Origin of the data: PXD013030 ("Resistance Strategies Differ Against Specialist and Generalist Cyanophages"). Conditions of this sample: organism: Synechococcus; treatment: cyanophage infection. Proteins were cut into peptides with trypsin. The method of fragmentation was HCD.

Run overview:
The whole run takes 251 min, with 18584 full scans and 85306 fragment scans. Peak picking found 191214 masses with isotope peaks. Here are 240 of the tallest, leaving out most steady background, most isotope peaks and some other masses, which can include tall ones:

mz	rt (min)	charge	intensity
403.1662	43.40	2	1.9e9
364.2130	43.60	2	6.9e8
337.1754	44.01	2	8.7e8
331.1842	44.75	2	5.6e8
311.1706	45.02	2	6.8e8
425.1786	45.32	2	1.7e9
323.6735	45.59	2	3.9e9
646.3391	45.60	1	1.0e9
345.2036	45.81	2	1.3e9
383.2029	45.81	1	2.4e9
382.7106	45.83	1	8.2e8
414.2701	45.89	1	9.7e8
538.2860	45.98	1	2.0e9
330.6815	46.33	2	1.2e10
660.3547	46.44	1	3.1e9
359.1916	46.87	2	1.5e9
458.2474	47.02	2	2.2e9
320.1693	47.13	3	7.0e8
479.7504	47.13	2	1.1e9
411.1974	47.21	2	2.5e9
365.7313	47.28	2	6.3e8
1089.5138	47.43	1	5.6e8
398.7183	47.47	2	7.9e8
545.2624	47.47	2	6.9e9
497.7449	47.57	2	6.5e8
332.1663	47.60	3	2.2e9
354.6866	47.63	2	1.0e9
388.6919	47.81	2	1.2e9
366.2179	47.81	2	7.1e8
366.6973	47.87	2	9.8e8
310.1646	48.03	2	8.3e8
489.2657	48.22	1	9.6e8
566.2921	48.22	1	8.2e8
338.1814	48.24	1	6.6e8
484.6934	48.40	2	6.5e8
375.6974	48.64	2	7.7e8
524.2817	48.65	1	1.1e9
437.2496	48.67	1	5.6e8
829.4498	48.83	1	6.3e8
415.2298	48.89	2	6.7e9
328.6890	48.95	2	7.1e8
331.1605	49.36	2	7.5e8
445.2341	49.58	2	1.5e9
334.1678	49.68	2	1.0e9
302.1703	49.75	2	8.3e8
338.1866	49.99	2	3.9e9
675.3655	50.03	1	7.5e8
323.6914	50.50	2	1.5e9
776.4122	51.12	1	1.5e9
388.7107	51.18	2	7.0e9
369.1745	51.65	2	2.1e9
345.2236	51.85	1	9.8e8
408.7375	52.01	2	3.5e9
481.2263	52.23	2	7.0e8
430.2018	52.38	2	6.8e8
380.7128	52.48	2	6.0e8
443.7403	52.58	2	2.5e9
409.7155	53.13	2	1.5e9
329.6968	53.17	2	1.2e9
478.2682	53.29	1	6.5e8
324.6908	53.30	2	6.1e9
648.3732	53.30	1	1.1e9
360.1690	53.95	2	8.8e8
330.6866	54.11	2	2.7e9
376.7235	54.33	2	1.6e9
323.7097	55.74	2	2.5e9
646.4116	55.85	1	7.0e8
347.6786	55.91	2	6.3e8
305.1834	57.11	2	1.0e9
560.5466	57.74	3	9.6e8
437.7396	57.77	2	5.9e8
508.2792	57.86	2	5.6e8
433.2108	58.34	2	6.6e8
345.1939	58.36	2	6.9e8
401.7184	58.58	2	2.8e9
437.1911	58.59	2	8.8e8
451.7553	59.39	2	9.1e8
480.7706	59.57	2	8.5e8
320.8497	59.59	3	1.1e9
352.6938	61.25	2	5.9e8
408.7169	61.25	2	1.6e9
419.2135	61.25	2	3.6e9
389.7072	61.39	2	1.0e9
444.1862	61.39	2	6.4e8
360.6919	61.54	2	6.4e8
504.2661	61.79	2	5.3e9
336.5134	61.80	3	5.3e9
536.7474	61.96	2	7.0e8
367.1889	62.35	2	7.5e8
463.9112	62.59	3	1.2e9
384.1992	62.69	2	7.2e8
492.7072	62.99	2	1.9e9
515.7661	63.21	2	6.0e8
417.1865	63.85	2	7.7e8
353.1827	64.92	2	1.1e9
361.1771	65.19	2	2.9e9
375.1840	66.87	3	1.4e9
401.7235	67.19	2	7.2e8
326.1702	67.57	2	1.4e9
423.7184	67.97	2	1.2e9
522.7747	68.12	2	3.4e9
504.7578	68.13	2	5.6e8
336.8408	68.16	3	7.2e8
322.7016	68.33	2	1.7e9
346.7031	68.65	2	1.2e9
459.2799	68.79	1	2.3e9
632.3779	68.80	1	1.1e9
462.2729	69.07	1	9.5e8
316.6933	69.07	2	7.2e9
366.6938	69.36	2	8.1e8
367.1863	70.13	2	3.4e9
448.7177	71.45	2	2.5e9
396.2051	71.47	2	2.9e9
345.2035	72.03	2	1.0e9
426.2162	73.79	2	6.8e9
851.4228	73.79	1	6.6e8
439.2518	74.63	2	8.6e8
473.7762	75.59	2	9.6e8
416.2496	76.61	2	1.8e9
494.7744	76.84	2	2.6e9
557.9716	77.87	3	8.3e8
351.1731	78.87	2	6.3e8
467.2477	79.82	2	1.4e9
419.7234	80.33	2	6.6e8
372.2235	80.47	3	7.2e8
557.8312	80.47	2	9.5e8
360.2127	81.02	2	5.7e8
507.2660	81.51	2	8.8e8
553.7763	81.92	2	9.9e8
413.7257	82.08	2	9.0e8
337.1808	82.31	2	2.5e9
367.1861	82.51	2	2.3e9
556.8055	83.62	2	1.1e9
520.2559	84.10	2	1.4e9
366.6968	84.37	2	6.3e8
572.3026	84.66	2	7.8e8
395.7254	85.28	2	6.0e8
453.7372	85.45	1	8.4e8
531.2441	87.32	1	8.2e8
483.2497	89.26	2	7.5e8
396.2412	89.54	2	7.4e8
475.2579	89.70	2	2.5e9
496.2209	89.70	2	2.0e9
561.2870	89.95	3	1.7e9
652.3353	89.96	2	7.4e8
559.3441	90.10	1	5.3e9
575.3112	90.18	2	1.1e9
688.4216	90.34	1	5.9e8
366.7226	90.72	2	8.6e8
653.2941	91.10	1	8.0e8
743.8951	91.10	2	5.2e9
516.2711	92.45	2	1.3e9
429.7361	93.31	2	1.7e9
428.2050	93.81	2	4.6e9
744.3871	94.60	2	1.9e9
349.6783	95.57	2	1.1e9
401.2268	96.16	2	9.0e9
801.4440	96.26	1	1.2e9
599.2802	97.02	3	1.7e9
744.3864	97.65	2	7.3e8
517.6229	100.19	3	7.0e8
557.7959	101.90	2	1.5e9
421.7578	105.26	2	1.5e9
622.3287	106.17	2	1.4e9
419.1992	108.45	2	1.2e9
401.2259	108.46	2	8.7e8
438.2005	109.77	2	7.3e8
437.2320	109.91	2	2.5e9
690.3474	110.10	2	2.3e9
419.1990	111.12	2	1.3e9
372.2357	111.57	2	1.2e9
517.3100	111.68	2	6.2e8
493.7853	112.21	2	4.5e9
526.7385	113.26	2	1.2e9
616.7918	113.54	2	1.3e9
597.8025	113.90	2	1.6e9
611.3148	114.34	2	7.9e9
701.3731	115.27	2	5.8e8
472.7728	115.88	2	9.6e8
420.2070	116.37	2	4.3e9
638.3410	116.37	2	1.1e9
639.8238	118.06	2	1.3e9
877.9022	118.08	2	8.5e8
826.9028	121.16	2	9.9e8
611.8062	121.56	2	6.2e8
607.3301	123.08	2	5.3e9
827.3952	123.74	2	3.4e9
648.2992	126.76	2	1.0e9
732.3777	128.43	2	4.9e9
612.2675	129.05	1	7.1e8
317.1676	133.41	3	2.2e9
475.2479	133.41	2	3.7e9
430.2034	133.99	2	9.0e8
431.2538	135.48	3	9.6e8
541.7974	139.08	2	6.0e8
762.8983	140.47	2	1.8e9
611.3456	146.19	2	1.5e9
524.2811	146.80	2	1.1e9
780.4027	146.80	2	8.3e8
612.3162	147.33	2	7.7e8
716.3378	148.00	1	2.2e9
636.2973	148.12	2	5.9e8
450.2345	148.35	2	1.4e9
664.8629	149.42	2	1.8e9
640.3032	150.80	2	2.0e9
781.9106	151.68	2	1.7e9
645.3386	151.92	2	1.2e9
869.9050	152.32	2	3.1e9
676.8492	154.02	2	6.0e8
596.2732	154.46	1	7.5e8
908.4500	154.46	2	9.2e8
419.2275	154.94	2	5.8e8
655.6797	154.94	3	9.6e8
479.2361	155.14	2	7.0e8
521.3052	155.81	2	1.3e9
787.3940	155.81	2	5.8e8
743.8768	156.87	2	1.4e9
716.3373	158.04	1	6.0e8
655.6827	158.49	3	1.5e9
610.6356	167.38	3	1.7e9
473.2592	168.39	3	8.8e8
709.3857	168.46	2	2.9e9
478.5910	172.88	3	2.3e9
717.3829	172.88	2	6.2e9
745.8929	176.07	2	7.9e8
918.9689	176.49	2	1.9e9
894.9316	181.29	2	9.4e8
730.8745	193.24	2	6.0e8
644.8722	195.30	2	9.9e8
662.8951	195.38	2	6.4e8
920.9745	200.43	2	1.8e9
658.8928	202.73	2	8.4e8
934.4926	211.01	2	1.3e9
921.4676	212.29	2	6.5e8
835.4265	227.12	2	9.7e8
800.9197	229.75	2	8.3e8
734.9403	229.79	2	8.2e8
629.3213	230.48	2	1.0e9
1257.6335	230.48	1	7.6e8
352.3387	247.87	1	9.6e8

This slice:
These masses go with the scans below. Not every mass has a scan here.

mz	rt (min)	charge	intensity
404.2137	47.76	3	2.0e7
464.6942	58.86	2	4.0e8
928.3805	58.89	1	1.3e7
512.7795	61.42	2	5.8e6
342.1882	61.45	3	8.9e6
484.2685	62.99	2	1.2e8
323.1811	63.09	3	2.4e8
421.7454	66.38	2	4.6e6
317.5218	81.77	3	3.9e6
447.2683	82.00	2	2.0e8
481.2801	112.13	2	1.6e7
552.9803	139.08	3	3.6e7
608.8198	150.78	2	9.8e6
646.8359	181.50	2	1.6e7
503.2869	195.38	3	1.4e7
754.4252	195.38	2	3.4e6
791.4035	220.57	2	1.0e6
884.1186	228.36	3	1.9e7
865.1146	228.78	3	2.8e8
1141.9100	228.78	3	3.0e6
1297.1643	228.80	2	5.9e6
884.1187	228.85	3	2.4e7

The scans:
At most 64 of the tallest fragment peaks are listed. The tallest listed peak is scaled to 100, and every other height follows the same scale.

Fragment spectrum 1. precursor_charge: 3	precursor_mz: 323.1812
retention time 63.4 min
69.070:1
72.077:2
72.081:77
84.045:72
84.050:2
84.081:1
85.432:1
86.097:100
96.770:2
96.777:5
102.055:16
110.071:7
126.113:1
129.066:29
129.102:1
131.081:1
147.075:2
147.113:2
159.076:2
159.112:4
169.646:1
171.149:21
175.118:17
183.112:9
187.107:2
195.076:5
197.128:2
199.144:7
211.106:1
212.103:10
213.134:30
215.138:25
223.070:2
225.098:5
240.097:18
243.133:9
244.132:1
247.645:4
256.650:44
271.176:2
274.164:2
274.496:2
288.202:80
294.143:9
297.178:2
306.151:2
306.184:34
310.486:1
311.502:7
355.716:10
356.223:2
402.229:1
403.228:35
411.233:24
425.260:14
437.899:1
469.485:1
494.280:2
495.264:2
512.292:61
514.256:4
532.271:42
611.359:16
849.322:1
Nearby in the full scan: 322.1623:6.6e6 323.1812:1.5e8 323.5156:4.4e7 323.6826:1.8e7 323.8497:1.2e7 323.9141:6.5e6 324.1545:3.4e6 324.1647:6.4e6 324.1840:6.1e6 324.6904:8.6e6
Candidate sequences:
1. EQVVSHLR | firm, 99%
Fragment annotation:
72.08: Imm-V
84.05: Imm-E-H2O
86.10: Imm-L/I
102.06: a1
110.07: Imm-H
159.11: internal-VS-CO
171.15: internal-VV-CO
175.12: y1
187.11: internal-VS
199.14: internal-VV
213.13: y3²⁺
225.10: internal-SH
240.10: b2-H2O
247.65: y4-H2O²⁺
256.65: y4²⁺
271.18: y2-NH3
288.20: y2
297.18: y5-H2O²⁺
306.18: y5²⁺
355.72: y6²⁺
411.23: y7-NH3²⁺
425.26: y3
494.28: y4-H2O
495.26: y4-NH3
512.29: y4
611.36: y5

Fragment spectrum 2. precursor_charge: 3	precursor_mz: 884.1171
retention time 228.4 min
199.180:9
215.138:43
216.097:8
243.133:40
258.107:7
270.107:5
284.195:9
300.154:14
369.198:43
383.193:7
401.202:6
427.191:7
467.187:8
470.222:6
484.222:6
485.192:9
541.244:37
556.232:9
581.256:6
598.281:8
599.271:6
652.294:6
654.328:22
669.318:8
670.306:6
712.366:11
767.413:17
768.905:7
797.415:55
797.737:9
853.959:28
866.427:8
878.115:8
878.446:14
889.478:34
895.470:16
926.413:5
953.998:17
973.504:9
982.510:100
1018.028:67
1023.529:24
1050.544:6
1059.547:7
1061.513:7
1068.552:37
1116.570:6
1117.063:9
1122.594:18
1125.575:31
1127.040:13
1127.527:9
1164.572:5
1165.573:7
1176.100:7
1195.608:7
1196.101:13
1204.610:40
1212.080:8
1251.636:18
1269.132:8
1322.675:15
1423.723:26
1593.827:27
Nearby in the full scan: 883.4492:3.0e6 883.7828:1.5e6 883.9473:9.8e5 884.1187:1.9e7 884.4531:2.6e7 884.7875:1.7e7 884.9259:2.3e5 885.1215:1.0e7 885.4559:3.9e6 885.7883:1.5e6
Candidate sequences:
1. IEGTNTAGEAIGLTAEVQQLLGDH[Carbamidomethyl]R | fair, 75%
Fragment annotation:
215.14: a2
216.10: internal-TN
243.13: b2
258.11: internal-AGE
284.20: internal-IGL
300.15: b3
369.20: y2
383.19: b4-H2O
401.20: b4
484.22: y3
541.24: y4
598.28: b6-H2O
654.33: y5
669.32: b7-H2O
670.31: b7-NH3
712.37: y12²⁺
767.41: y6
768.91: y13²⁺
797.42: y14²⁺
853.96: y15²⁺
878.12: prec-H2O³⁺
878.45: prec-NH3³⁺
889.48: y16²⁺
895.47: y7
926.41: b10-H2O
954.00: y17²⁺
973.50: y18-H2O²⁺
982.51: y18²⁺
1018.03: y19²⁺
1023.53: y8
1059.55: y20-H2O²⁺
1068.55: y20²⁺
1116.57: y21-H2O²⁺
1117.06: y21-NH3²⁺
1122.59: y9
1125.58: y21²⁺
1176.10: y22²⁺
1195.61: y23-H2O²⁺
1196.10: y23-NH3²⁺
1204.61: y23²⁺
1251.64: y10
1269.13: y24²⁺
1322.68: y11
1423.72: y12
1593.83: y14

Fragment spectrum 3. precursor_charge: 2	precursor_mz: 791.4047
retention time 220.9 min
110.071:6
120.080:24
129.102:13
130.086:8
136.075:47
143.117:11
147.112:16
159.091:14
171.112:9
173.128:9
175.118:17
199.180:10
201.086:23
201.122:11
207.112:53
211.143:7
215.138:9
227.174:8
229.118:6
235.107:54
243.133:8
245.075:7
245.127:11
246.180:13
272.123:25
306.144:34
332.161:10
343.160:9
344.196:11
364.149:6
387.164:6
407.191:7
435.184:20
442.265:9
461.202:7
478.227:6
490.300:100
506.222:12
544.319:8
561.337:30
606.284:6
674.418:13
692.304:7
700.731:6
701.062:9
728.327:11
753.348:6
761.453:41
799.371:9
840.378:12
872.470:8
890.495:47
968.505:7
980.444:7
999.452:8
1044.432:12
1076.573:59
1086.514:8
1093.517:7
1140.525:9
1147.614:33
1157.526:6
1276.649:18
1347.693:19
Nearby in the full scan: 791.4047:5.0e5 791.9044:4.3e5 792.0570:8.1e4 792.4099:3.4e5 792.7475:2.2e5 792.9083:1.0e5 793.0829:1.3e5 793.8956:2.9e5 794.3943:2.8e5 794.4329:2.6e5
Candidate sequences:
1. AYAEAWESLAPFVK | good, 90%
Fragment annotation:
120.08: Imm-F
129.10: y1-H2O
130.09: y1-NH3
136.08: Imm-Y
147.11: y1
159.09: Imm-W
173.13: internal-SL-CO
201.09: internal-AE
201.12: internal-SL
207.11: a2
235.11: b2
245.13: internal-PF
246.18: y2
272.12: internal-AEA
306.14: b3
344.20: internal-PFV
364.15: internal-YAE
387.16: internal-EAW
407.19: a4
435.18: b4
478.23: a5
490.30: y4
506.22: b5
561.34: y5
674.42: y6
692.30: b6
761.45: y7
890.50: y8
1076.57: y9
1147.61: y10
1276.65: y11
1347.69: y12

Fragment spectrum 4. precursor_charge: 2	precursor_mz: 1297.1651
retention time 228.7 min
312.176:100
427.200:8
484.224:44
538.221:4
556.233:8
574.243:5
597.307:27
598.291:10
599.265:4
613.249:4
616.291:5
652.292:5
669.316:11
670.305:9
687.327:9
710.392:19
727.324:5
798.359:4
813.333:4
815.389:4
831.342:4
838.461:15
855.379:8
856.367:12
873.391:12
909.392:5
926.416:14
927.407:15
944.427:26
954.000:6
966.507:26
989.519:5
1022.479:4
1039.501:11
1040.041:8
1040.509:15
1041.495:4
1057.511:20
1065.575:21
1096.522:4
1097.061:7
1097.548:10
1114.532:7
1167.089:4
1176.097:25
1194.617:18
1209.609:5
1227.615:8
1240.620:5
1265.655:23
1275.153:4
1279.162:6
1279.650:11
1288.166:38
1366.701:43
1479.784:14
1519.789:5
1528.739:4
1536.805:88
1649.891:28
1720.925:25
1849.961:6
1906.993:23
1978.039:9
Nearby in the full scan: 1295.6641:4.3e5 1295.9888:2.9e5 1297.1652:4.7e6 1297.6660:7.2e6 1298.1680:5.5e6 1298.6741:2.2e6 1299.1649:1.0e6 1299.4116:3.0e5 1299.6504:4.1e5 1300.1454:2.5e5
Candidate sequences:
1. IEGTNTAGEAIGLTAEVQQLLGDHR | firm, 99%
Fragment annotation:
312.18: y2
427.20: y3
484.22: y4
597.31: y5
599.27: b6-NH3
616.29: b6
669.32: b7-H2O
670.31: b7-NH3
687.33: b7
710.39: y6
727.32: b8-NH3
855.38: b9-H2O
856.37: b9-NH3
873.39: b9
926.42: b10-H2O
927.41: b10-NH3
944.43: b10
954.00: y18²⁺
966.51: y8
989.52: y19²⁺
1039.50: b11-H2O
1040.04: y20²⁺
1040.51: b11-H2O+i
1057.51: b11
1065.58: y9
1096.52: b12-H2O
1097.06: y21²⁺
1114.53: b12
1167.09: y23-H2O²⁺
1176.10: y23²⁺
1194.62: y10
1209.61: b13-H2O
1227.62: b13
1240.62: y24²⁺
1265.66: y11
1366.70: y12
1479.78: y13
1519.79: y14-NH3
1528.74: b16
1536.81: y14
1649.89: y15
1720.93: y16
1849.96: y17
1906.99: y18
1978.04: y19

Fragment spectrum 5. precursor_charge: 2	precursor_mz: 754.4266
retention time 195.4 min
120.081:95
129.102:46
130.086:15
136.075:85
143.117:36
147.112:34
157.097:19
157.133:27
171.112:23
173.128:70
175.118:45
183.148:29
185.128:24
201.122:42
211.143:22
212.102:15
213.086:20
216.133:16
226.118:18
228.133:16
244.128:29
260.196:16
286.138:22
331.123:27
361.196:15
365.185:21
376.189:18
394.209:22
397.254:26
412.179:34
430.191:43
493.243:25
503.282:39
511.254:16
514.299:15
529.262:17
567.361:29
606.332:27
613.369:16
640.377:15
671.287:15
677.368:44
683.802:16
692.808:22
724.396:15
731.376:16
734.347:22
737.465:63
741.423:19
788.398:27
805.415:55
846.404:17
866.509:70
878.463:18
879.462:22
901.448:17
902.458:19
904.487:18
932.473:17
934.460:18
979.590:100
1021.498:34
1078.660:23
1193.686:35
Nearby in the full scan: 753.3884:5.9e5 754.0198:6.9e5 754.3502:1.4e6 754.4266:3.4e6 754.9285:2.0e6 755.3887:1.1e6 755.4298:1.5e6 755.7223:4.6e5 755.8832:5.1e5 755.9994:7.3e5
Candidate sequences:
1. VGSADVLEGLGLHLK | firm, 99%
Fragment annotation:
129.10: a2
130.09: y1-NH3
147.11: y1
157.10: b2
216.13: a3
226.12: b3-H2O
228.13: internal-GLG
244.13: b3
260.20: y2
286.14: internal-ADV
331.12: internal-GSAD
397.25: y3
412.18: b5-H2O
430.19: b5
511.25: b6-H2O
529.26: b6
567.36: y5
737.47: y7
866.51: y8
979.59: y9
1078.66: y10
1193.69: y11

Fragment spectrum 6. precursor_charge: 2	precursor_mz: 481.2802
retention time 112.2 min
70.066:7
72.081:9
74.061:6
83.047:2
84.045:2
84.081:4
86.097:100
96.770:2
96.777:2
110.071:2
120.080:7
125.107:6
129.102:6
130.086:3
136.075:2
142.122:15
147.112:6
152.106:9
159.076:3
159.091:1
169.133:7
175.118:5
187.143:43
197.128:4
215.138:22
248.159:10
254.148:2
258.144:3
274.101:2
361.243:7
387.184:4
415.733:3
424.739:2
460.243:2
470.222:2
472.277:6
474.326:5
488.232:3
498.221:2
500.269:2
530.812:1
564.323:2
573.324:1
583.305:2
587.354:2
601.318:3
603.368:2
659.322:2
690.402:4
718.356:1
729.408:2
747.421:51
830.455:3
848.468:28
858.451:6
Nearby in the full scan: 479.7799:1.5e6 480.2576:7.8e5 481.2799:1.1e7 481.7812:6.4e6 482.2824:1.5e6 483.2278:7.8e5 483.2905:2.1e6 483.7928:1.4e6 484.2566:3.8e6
Candidate sequences:
1. LTGTDLLTK | firm, 99%
Fragment annotation:
74.06: Imm-T
84.08: Imm-K-NH3
86.10: Imm-L/I
129.10: y1-H2O
130.09: y1-NH3
147.11: y1
159.08: internal-TG
187.14: a2
197.13: b2-H2O
215.14: b2
248.16: y2
254.15: b3-H2O
274.10: internal-GTD
361.24: y3
387.18: internal-GTDL
415.73: y8-H2O²⁺
424.74: y8²⁺
470.22: b5-H2O
472.28: prec-H2O²⁺
474.33: y4
488.23: b5
573.32: a6
583.31: b6-H2O
601.32: b6
690.40: y6
729.41: y7-H2O
747.42: y7
830.46: y8-H2O
848.47: y8

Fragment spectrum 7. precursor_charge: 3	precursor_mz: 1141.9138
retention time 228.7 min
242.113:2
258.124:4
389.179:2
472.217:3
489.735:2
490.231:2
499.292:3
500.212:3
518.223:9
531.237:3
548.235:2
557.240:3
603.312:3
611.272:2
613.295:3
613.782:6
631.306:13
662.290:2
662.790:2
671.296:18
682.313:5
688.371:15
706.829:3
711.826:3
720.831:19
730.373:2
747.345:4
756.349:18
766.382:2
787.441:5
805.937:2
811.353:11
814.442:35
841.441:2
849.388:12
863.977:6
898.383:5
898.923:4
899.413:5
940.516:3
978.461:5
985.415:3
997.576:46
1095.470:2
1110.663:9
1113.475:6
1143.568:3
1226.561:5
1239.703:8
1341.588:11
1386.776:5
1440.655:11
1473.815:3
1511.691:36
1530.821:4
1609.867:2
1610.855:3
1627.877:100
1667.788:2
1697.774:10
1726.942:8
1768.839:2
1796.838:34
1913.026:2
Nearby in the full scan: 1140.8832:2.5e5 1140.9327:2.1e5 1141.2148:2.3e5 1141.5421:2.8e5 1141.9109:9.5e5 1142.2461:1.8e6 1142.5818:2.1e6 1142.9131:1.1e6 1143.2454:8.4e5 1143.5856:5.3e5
Candidate sequences:
1. HGVDTTAESSQLDVAWVPGSFELPLVSQNLAR | firm, 99%
Fragment annotation:
242.11: internal-PGS
258.12: internal-AW
389.18: internal-PGSF
472.22: internal-DVAW
499.29: y9²⁺
518.22: internal-PGSFE
548.24: b11-H2O²⁺
557.24: b11²⁺
611.27: b6
613.78: b12²⁺
631.31: internal-PGSFEL
662.29: b13-H2O²⁺
662.79: b13-NH3²⁺
671.30: b13²⁺
682.31: b7
688.37: y6
711.83: b14-H2O²⁺
720.83: b14²⁺
747.35: b15-H2O²⁺
756.35: b15²⁺
787.44: y7
811.35: b8
814.44: y15²⁺
849.39: b16²⁺
863.98: y16²⁺
898.38: b9
898.92: b17²⁺
985.42: b10
997.58: y9
1095.47: b11-H2O
1110.66: y10
1113.48: b11
1226.56: b12
1239.70: y11
1341.59: b13
1386.78: y12
1440.66: b14
1473.82: y13
1511.69: b15
1530.82: y14
1609.87: y15-H2O
1610.86: y15-NH3
1627.88: y15
1697.77: b16
1726.94: y16
1768.84: a17
1796.84: b17
1913.03: y17

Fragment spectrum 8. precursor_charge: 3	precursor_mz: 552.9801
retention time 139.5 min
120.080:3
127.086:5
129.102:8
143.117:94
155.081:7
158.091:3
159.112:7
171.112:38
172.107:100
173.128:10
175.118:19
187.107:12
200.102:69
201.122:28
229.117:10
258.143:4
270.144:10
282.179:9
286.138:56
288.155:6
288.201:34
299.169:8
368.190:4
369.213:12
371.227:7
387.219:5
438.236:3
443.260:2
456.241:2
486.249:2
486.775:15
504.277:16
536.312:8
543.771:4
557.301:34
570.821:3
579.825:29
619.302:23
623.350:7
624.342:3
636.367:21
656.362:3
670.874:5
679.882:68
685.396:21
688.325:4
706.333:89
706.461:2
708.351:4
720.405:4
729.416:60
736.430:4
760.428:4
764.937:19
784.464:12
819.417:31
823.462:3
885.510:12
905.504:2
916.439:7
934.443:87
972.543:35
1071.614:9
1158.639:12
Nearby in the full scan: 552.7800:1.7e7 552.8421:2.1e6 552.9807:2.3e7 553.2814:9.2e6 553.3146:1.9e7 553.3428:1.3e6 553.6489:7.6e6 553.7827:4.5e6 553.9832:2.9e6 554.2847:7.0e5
Candidate sequences:
1. [Carbamidomethyl]-AAVSLSVSTVKPLGDR | fair, 75%
Fragment annotation:
143.12: internal-AV-CO
158.09: y1-NH3
159.11: internal-VS-CO
171.11: internal-AV
172.11: a2
173.13: internal-SL-CO
175.12: y1
187.11: internal-VS
200.10: b2
201.12: internal-SL
258.14: internal-AVS
270.14: internal-SLS-H2O
286.14: internal-LGD
288.16: internal-SLS
299.17: b3
368.19: b4-H2O
371.23: internal-AVSL
387.22: internal-VSLS
443.26: y8²⁺
486.78: y9²⁺
536.31: y10²⁺
557.30: y5
570.82: y11-H2O²⁺
579.83: y11²⁺
636.37: y12²⁺
670.87: y13-H2O²⁺
679.88: y13²⁺
720.41: y14-H2O²⁺
729.42: y14²⁺
764.94: y15²⁺
784.46: y7
885.51: y8
1071.61: y10
1158.64: y11

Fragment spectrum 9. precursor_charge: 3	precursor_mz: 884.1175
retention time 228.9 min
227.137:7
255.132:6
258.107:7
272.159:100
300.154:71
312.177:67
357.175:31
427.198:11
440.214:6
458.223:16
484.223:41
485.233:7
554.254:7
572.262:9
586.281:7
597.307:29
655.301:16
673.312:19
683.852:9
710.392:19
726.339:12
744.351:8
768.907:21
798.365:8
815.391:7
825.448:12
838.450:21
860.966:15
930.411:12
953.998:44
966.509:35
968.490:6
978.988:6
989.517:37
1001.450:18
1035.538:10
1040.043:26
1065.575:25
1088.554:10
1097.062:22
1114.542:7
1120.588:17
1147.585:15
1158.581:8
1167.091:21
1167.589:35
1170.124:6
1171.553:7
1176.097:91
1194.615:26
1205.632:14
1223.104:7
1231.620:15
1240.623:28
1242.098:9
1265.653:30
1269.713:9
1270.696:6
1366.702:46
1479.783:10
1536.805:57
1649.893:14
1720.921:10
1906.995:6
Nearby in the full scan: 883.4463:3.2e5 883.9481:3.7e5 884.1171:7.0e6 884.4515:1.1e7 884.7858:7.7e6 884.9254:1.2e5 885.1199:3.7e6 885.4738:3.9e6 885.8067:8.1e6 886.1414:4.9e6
Against scan 4, the neutral mass is about 57.02 Da heavier. The peaks in common include that scan's y16, y18, y18²⁺, y19²⁺, y20²⁺, y21²⁺, y23²⁺ and y24²⁺. Moved by the same mass: scan 4's b6 to 673.31, b7 to 744.35, b9 to 930.41, b10 to 1001.45, b11 to 1114.54.
Candidate sequences:
1. [Carbamidomethyl]-IEGTNTAGEAIGLTAEVQQLLGDHR | fair, 80%
2. IE[Carbamidomethyl]GTNTAGEAIGLTAEVQQLLGDHR | speculative, 5%
The fragments leave the site open.
Fragment annotation for the first candidate:
258.11: internal-AGE
272.16: a2
300.15: b2
312.18: y2
357.18: b3
440.21: b4-H2O
458.22: b4
484.22: y4
485.23: internal-EVQQ
554.25: b5-H2O
572.26: b5
597.31: y5
655.30: b6-H2O
673.31: b6
683.85: y12²⁺
710.39: y6
726.34: b7-H2O
744.35: b7
768.91: y14²⁺
825.45: y15²⁺
838.45: y7
860.97: y16²⁺
930.41: b9
954.00: y18²⁺
966.51: y8
989.52: y19²⁺
1001.45: b10
1040.04: y20²⁺
1065.58: y9
1088.55: y21-NH3²⁺
1097.06: y21²⁺
1114.54: b11
1147.59: y22²⁺
1167.09: y23-H2O²⁺
1167.59: y23-NH3²⁺
1171.55: b12
1176.10: y23²⁺
1194.62: y10
1231.62: y24-H2O²⁺
1240.62: y24²⁺
1265.65: y11
1366.70: y12
1479.78: y13
1536.81: y14
1649.89: y15
1720.92: y16
1907.00: y18

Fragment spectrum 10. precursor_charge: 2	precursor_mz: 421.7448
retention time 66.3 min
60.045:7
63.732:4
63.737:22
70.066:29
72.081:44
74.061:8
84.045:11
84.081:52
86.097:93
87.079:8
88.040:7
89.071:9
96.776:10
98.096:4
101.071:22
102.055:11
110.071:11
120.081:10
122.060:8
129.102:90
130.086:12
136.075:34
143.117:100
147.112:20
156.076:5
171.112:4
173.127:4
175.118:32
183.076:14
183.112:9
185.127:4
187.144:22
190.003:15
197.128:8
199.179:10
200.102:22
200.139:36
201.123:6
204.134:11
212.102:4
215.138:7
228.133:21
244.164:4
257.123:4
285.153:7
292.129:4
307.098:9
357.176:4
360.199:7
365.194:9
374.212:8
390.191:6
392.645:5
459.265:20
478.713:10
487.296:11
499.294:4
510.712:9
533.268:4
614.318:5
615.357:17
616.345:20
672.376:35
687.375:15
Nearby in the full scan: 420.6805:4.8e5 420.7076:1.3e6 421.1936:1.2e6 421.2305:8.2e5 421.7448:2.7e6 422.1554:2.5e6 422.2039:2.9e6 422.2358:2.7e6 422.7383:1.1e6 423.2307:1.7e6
Candidate sequences:
1. [Carbamidomethyl]-LGGVVANR | fair, 80%
Fragment annotation:
72.08: Imm-V
86.10: Imm-L/I
143.12: a1
171.11: b1
175.12: y1
200.14: a2
228.13: b2
285.15: b3
360.20: y3
459.27: y4
615.36: y6
672.38: y7

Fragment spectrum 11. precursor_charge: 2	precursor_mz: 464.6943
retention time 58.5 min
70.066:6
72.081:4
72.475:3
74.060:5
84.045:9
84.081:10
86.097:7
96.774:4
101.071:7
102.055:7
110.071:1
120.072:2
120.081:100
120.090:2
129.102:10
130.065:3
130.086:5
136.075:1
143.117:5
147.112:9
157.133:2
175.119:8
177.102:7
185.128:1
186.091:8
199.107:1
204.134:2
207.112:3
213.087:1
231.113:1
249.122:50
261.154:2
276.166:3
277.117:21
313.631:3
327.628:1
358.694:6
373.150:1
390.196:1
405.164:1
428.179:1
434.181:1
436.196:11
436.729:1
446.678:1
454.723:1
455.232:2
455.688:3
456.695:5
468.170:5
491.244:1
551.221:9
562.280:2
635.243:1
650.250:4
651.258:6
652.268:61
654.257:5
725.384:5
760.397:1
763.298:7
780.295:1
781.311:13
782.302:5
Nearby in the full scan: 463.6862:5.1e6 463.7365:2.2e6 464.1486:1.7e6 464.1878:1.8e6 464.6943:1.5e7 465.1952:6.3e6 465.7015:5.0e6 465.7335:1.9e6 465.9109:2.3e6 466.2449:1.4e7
Candidate sequences:
1. FETDC[Carbamidomethyl]TR | firm, 99%
Fragment annotation:
74.06: Imm-T
84.05: Imm-E-H2O
102.06: Imm-E
120.08: Imm-F
175.12: y1
249.12: a2
276.17: y2
277.12: b2
436.20: y3
455.69: prec-H2O²⁺
551.22: y4
635.24: y5-NH3
652.27: y5
763.30: y6-H2O
781.31: y6

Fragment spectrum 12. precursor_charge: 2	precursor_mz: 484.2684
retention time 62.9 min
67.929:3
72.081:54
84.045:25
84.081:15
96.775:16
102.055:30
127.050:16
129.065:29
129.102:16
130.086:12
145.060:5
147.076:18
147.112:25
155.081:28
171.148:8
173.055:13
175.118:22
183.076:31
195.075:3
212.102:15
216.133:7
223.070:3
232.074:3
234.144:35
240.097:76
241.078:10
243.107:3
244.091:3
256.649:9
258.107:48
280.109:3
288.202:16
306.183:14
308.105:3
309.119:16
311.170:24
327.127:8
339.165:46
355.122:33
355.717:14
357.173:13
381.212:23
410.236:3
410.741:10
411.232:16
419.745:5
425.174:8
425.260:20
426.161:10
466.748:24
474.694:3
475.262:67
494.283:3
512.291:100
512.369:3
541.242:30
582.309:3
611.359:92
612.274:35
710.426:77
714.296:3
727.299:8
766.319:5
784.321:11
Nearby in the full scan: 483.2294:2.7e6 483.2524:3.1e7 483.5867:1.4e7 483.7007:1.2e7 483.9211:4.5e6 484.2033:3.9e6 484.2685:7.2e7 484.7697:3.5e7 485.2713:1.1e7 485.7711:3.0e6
Same neutral mass as scan 1, in a different charge state and at about the same time. Shared peaks include scan 1's y1, y2, y3, y4, y4²⁺, y5, y5²⁺ and y6²⁺.
Candidate sequences:
1. EQVVSHLR | firm, 99%
Fragment annotation:
72.08: Imm-V
84.05: Imm-E-H2O
102.06: a1
175.12: y1
240.10: b2-H2O
241.08: b2-NH3
256.65: y4²⁺
258.11: b2
288.20: y2
306.18: y5²⁺
339.17: b3-H2O
355.72: y6²⁺
357.17: b3
410.74: y7-H2O²⁺
411.23: y7-NH3²⁺
419.75: y7²⁺
425.26: y3
475.26: prec-H2O²⁺
494.28: y4-H2O
512.29: y4
611.36: y5
710.43: y6

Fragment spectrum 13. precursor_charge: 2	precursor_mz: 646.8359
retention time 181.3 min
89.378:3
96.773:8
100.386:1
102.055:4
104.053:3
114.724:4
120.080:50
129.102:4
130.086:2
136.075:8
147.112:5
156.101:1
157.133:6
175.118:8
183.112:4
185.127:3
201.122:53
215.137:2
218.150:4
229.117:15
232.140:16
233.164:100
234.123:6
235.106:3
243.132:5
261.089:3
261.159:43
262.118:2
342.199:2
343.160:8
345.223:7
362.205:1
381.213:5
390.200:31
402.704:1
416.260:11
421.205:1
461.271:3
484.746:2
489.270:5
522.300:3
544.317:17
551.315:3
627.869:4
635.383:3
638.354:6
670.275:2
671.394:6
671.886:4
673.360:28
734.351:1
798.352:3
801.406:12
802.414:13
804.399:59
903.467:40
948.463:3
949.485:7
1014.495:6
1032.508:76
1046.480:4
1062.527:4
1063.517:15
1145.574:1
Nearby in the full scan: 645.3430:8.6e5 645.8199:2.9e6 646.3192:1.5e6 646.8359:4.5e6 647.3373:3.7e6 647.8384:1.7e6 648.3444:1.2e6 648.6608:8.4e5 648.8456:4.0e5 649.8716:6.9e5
Candidate sequences:
1. FIEVMEQALGR | firm, 99%
Fragment annotation:
102.06: Imm-E
104.05: Imm-M
120.08: Imm-F
157.13: internal-AL-CO
175.12: y1
185.13: internal-AL
201.12: internal-EV-CO
215.14: internal-IE-CO
229.12: internal-EV
232.14: y2
233.16: a2
243.13: internal-IE
261.09: internal-ME
261.16: b2
342.20: internal-IEV
345.22: y3
362.21: a3
390.20: b3
402.70: y7²⁺
416.26: y4
461.27: a4
489.27: b4
544.32: y5
673.36: y6
804.40: y7
903.47: y8
1014.50: y9-H2O
1032.51: y9

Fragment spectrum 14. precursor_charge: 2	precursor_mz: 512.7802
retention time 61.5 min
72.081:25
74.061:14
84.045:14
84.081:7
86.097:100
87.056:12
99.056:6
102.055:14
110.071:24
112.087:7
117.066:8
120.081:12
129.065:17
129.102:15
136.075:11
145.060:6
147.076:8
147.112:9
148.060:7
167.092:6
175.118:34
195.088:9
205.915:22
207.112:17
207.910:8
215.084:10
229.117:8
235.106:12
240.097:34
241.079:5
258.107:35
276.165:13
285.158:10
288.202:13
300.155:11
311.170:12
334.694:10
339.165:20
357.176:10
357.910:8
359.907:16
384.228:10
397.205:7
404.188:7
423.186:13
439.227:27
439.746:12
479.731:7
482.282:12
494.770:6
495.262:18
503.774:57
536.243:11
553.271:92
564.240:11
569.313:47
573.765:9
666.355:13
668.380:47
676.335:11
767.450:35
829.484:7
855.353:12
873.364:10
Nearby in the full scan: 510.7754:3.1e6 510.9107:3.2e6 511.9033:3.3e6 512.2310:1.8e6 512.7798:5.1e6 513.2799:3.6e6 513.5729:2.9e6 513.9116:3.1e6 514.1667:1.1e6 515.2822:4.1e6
Against scan 12, this peptide measures about 57.02 Da heavier. The peaks in common include scan 12's b2, b3, y1 and y2. Moved by the same mass, divided by the ion's charge: that scan's y3 to 482.28, y4 to 569.31, y4²⁺ to 285.16, y5 to 668.38, y5²⁺ to 334.69.
Candidate sequences:
1. EQVVSH[Carbamidomethyl]LR | good, 90%
Fragment annotation:
72.08: Imm-V
84.05: Imm-E-H2O
86.10: Imm-L/I
102.06: a1
110.07: Imm-H
112.09: Imm-R-NH3
175.12: y1
240.10: b2-H2O
241.08: b2-NH3
258.11: b2
285.16: y4²⁺
288.20: y2
334.69: y5²⁺
339.17: b3-H2O
357.18: b3
384.23: y6²⁺
439.75: y7-NH3²⁺
482.28: y3
503.77: prec-H2O²⁺
569.31: y4
668.38: y5
767.45: y6

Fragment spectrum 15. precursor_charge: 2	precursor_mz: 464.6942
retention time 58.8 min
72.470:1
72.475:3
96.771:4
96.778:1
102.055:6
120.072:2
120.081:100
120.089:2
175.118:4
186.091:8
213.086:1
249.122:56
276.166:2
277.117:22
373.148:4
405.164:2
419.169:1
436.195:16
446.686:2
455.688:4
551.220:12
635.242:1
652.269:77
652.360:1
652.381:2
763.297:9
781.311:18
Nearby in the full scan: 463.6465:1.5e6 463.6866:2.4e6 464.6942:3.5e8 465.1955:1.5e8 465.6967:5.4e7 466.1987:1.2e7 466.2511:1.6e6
The same precursor as scan 11 and at about the same time. The peaks in common include that scan's b2, y1, y2, y3, y4, y5 and y6.
Candidate sequences:
1. FETDC[Carbamidomethyl]TR | firm, 99%
Fragment annotation:
102.06: Imm-E
120.08: Imm-F
175.12: y1
249.12: a2
276.17: y2
277.12: b2
419.17: y3-NH3
436.20: y3
455.69: prec-H2O²⁺
551.22: y4
635.24: y5-NH3
652.27: y5
763.30: y6-H2O
781.31: y6

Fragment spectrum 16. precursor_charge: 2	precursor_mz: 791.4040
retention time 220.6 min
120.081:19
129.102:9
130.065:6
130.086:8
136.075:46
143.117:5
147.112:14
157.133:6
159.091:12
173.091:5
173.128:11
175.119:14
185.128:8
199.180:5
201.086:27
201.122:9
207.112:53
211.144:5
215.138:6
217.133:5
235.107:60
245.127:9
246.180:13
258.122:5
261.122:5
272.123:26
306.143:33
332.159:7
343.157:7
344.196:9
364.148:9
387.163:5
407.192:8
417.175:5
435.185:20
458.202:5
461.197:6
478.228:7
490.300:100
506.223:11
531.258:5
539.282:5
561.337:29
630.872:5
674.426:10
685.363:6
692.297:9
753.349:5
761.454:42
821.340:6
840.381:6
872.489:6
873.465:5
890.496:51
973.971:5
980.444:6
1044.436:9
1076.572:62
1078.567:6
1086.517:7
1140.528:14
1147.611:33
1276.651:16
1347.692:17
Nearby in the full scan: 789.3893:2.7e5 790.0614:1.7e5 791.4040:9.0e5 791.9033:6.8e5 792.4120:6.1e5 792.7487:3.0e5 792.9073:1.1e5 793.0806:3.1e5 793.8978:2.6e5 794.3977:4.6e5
Same precursor as scan 3 and at about the same time. The peaks in common include scan 3's y5, y6, y7, y8, y9, y10, y11 and y12.
Candidate sequences:
1. AYAEAWESLAPFVK | firm, 99%
Fragment annotation:
120.08: Imm-F
129.10: y1-H2O
130.09: y1-NH3
136.08: Imm-Y
147.11: y1
157.13: internal-LA-CO
159.09: Imm-W
173.09: internal-AE-CO
173.13: internal-SL-CO
185.13: internal-LA
201.09: internal-AE
201.12: internal-SL
207.11: a2
217.13: internal-PF-CO
235.11: b2
245.13: internal-PF
246.18: y2
258.12: internal-AW
272.12: internal-AEA
306.14: b3
344.20: internal-PFV
364.15: internal-YAE
387.16: internal-EAW
407.19: a4
417.18: b4-H2O
435.19: b4
458.20: internal-AEAW
478.23: a5
490.30: y4
506.22: b5
561.34: y5
674.43: y6
692.30: b6
761.45: y7
821.34: b7
872.49: y8-H2O
873.47: y8-NH3
890.50: y8
1076.57: y9
1147.61: y10
1276.65: y11
1347.69: y12

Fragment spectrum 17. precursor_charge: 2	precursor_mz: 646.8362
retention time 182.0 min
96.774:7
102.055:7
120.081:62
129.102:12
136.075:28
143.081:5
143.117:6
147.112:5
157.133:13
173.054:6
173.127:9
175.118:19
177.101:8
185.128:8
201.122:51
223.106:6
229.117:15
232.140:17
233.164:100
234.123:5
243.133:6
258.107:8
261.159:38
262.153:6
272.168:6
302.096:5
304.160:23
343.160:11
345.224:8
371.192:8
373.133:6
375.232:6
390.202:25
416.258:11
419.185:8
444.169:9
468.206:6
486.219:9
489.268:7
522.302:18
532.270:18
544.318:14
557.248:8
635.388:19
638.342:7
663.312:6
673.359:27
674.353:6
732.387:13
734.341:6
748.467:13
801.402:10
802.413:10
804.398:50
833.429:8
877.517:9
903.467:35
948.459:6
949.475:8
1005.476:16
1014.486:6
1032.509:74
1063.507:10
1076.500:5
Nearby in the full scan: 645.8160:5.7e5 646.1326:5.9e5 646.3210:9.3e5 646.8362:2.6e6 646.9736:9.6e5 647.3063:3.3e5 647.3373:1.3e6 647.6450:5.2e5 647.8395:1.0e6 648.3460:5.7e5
The same precursor as scan 13. Recurring here: scan 13's y2, y3, y4, y5, y6, y7, y8 and y9.
Candidate sequences:
1. FIEVMEQALGR | firm, 99%
Fragment annotation:
102.06: Imm-E
120.08: Imm-F
157.13: internal-AL-CO
175.12: y1
185.13: internal-AL
201.12: internal-EV-CO
229.12: internal-EV
232.14: y2
233.16: a2
243.13: internal-IE
258.11: internal-EQ
261.16: b2
345.22: y3
390.20: b3
416.26: y4
489.27: b4
544.32: y5
673.36: y6
804.40: y7
903.47: y8
1032.51: y9

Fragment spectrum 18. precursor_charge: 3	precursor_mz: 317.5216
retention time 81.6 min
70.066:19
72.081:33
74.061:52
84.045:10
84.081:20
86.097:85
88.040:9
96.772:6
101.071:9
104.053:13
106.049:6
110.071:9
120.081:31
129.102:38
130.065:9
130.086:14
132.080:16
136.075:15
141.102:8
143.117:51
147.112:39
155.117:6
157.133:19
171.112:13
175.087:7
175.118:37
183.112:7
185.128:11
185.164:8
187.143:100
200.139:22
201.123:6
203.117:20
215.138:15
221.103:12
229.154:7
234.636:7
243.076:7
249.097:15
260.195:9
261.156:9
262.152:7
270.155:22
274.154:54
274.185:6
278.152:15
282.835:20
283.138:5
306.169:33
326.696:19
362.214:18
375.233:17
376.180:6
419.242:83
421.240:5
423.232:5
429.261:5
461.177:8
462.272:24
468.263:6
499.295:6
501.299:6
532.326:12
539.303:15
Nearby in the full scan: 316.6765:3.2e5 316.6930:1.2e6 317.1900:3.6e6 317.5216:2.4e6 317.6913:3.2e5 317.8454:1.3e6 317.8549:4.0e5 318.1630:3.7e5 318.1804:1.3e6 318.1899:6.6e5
Candidate sequences:
1. NIALAH[Carbamidomethyl]VR | fair, 75%
Fragment annotation:
72.08: Imm-V
86.10: Imm-L/I
110.07: Imm-H
175.12: y1
200.14: a2
234.64: y3²⁺
270.16: y4²⁺
274.19: y2
326.70: y5²⁺
362.21: y6²⁺
468.26: y3
539.30: y4

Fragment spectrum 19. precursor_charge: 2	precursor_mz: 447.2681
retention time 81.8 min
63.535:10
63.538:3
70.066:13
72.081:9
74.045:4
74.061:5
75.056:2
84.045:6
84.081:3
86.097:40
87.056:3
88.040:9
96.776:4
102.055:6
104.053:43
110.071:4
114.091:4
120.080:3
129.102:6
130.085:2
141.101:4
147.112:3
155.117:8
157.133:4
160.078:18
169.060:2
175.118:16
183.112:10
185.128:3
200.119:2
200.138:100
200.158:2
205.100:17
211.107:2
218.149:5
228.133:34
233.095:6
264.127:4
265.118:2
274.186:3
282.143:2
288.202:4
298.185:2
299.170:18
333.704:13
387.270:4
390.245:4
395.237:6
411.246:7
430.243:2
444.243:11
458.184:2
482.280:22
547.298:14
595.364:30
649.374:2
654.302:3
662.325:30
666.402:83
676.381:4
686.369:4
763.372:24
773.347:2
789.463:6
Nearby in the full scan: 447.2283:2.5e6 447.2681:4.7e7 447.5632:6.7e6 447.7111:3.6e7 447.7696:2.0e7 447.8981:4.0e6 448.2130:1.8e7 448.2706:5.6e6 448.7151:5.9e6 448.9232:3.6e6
Candidate sequences:
1. NIALAHVR | firm, 99%
Fragment annotation:
72.08: Imm-V
86.10: Imm-L/I
87.06: a1
110.07: Imm-H
157.13: internal-IA-CO
175.12: y1
185.13: internal-IA
200.14: a2
211.11: b2-NH3
228.13: b2
274.19: y2
282.14: b3-NH3
298.19: y5²⁺
299.17: b3
333.70: y6²⁺
390.25: y7²⁺
411.25: y3
482.28: y4
595.36: y5
649.37: y6-NH3
666.40: y6

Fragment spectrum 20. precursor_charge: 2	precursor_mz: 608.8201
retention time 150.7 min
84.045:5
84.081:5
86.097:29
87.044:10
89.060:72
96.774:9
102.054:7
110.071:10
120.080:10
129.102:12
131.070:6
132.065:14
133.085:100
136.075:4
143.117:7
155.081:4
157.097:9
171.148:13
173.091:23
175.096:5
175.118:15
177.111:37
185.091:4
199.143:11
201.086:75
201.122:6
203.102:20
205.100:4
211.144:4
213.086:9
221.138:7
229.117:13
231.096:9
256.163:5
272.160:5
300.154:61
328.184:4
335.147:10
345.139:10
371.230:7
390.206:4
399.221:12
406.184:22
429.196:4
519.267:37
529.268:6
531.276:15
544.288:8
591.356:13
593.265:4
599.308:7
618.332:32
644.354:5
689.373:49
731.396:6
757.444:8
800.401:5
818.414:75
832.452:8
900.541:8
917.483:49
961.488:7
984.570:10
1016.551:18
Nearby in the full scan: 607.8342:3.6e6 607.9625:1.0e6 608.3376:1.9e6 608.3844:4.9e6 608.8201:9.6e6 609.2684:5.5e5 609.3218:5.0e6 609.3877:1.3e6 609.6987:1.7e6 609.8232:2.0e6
Candidate sequences:
1. AEVVEAVLAC[Carbamidomethyl]R | firm, 99%
Fragment annotation:
84.05: Imm-E-H2O
86.10: Imm-L/I
102.05: Imm-E
171.15: internal-VV-CO
173.09: a2
175.12: y1
199.14: internal-VV
201.09: b2
201.12: internal-EV-CO
229.12: internal-EV
272.16: a3
300.15: b3
328.18: internal-EVV
335.15: y2
371.23: a4
399.22: b4
406.18: y3
519.27: y4
618.33: y5
689.37: y6
800.40: y7-H2O
818.41: y7
917.48: y8
1016.55: y9

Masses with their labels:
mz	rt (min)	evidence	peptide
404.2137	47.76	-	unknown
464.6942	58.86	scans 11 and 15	FETDC[Carbamidomethyl]TR
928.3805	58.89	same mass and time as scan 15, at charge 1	FETDC[Carbamidomethyl]TR
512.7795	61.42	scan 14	EQVVSH[Carbamidomethyl]LR
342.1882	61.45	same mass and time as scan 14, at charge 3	EQVVSH[Carbamidomethyl]LR
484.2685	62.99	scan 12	EQVVSHLR
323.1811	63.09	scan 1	EQVVSHLR
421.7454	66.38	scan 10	[Carbamidomethyl]-LGGVVANR (uncertain)
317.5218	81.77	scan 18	NIALAH[Carbamidomethyl]VR (uncertain)
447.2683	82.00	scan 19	NIALAHVR
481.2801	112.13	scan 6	LTGTDLLTK
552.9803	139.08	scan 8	[Carbamidomethyl]-AAVSLSVSTVKPLGDR (uncertain)
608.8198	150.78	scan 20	AEVVEAVLAC[Carbamidomethyl]R
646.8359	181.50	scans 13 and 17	FIEVMEQALGR
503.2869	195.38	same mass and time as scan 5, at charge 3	VGSADVLEGLGLHLK
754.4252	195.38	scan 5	VGSADVLEGLGLHLK
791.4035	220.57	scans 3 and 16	AYAEAWESLAPFVK
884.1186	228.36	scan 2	IEGTNTAGEAIGLTAEVQQLLGDH[Carbamidomethyl]R (uncertain)
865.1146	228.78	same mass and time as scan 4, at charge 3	IEGTNTAGEAIGLTAEVQQLLGDHR
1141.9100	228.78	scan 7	HGVDTTAESSQLDVAWVPGSFELPLVSQNLAR
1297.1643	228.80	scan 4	IEGTNTAGEAIGLTAEVQQLLGDHR
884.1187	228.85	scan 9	[Carbamidomethyl]-IEGTNTAGEAIGLTAEVQQLLGDHR (site uncertain)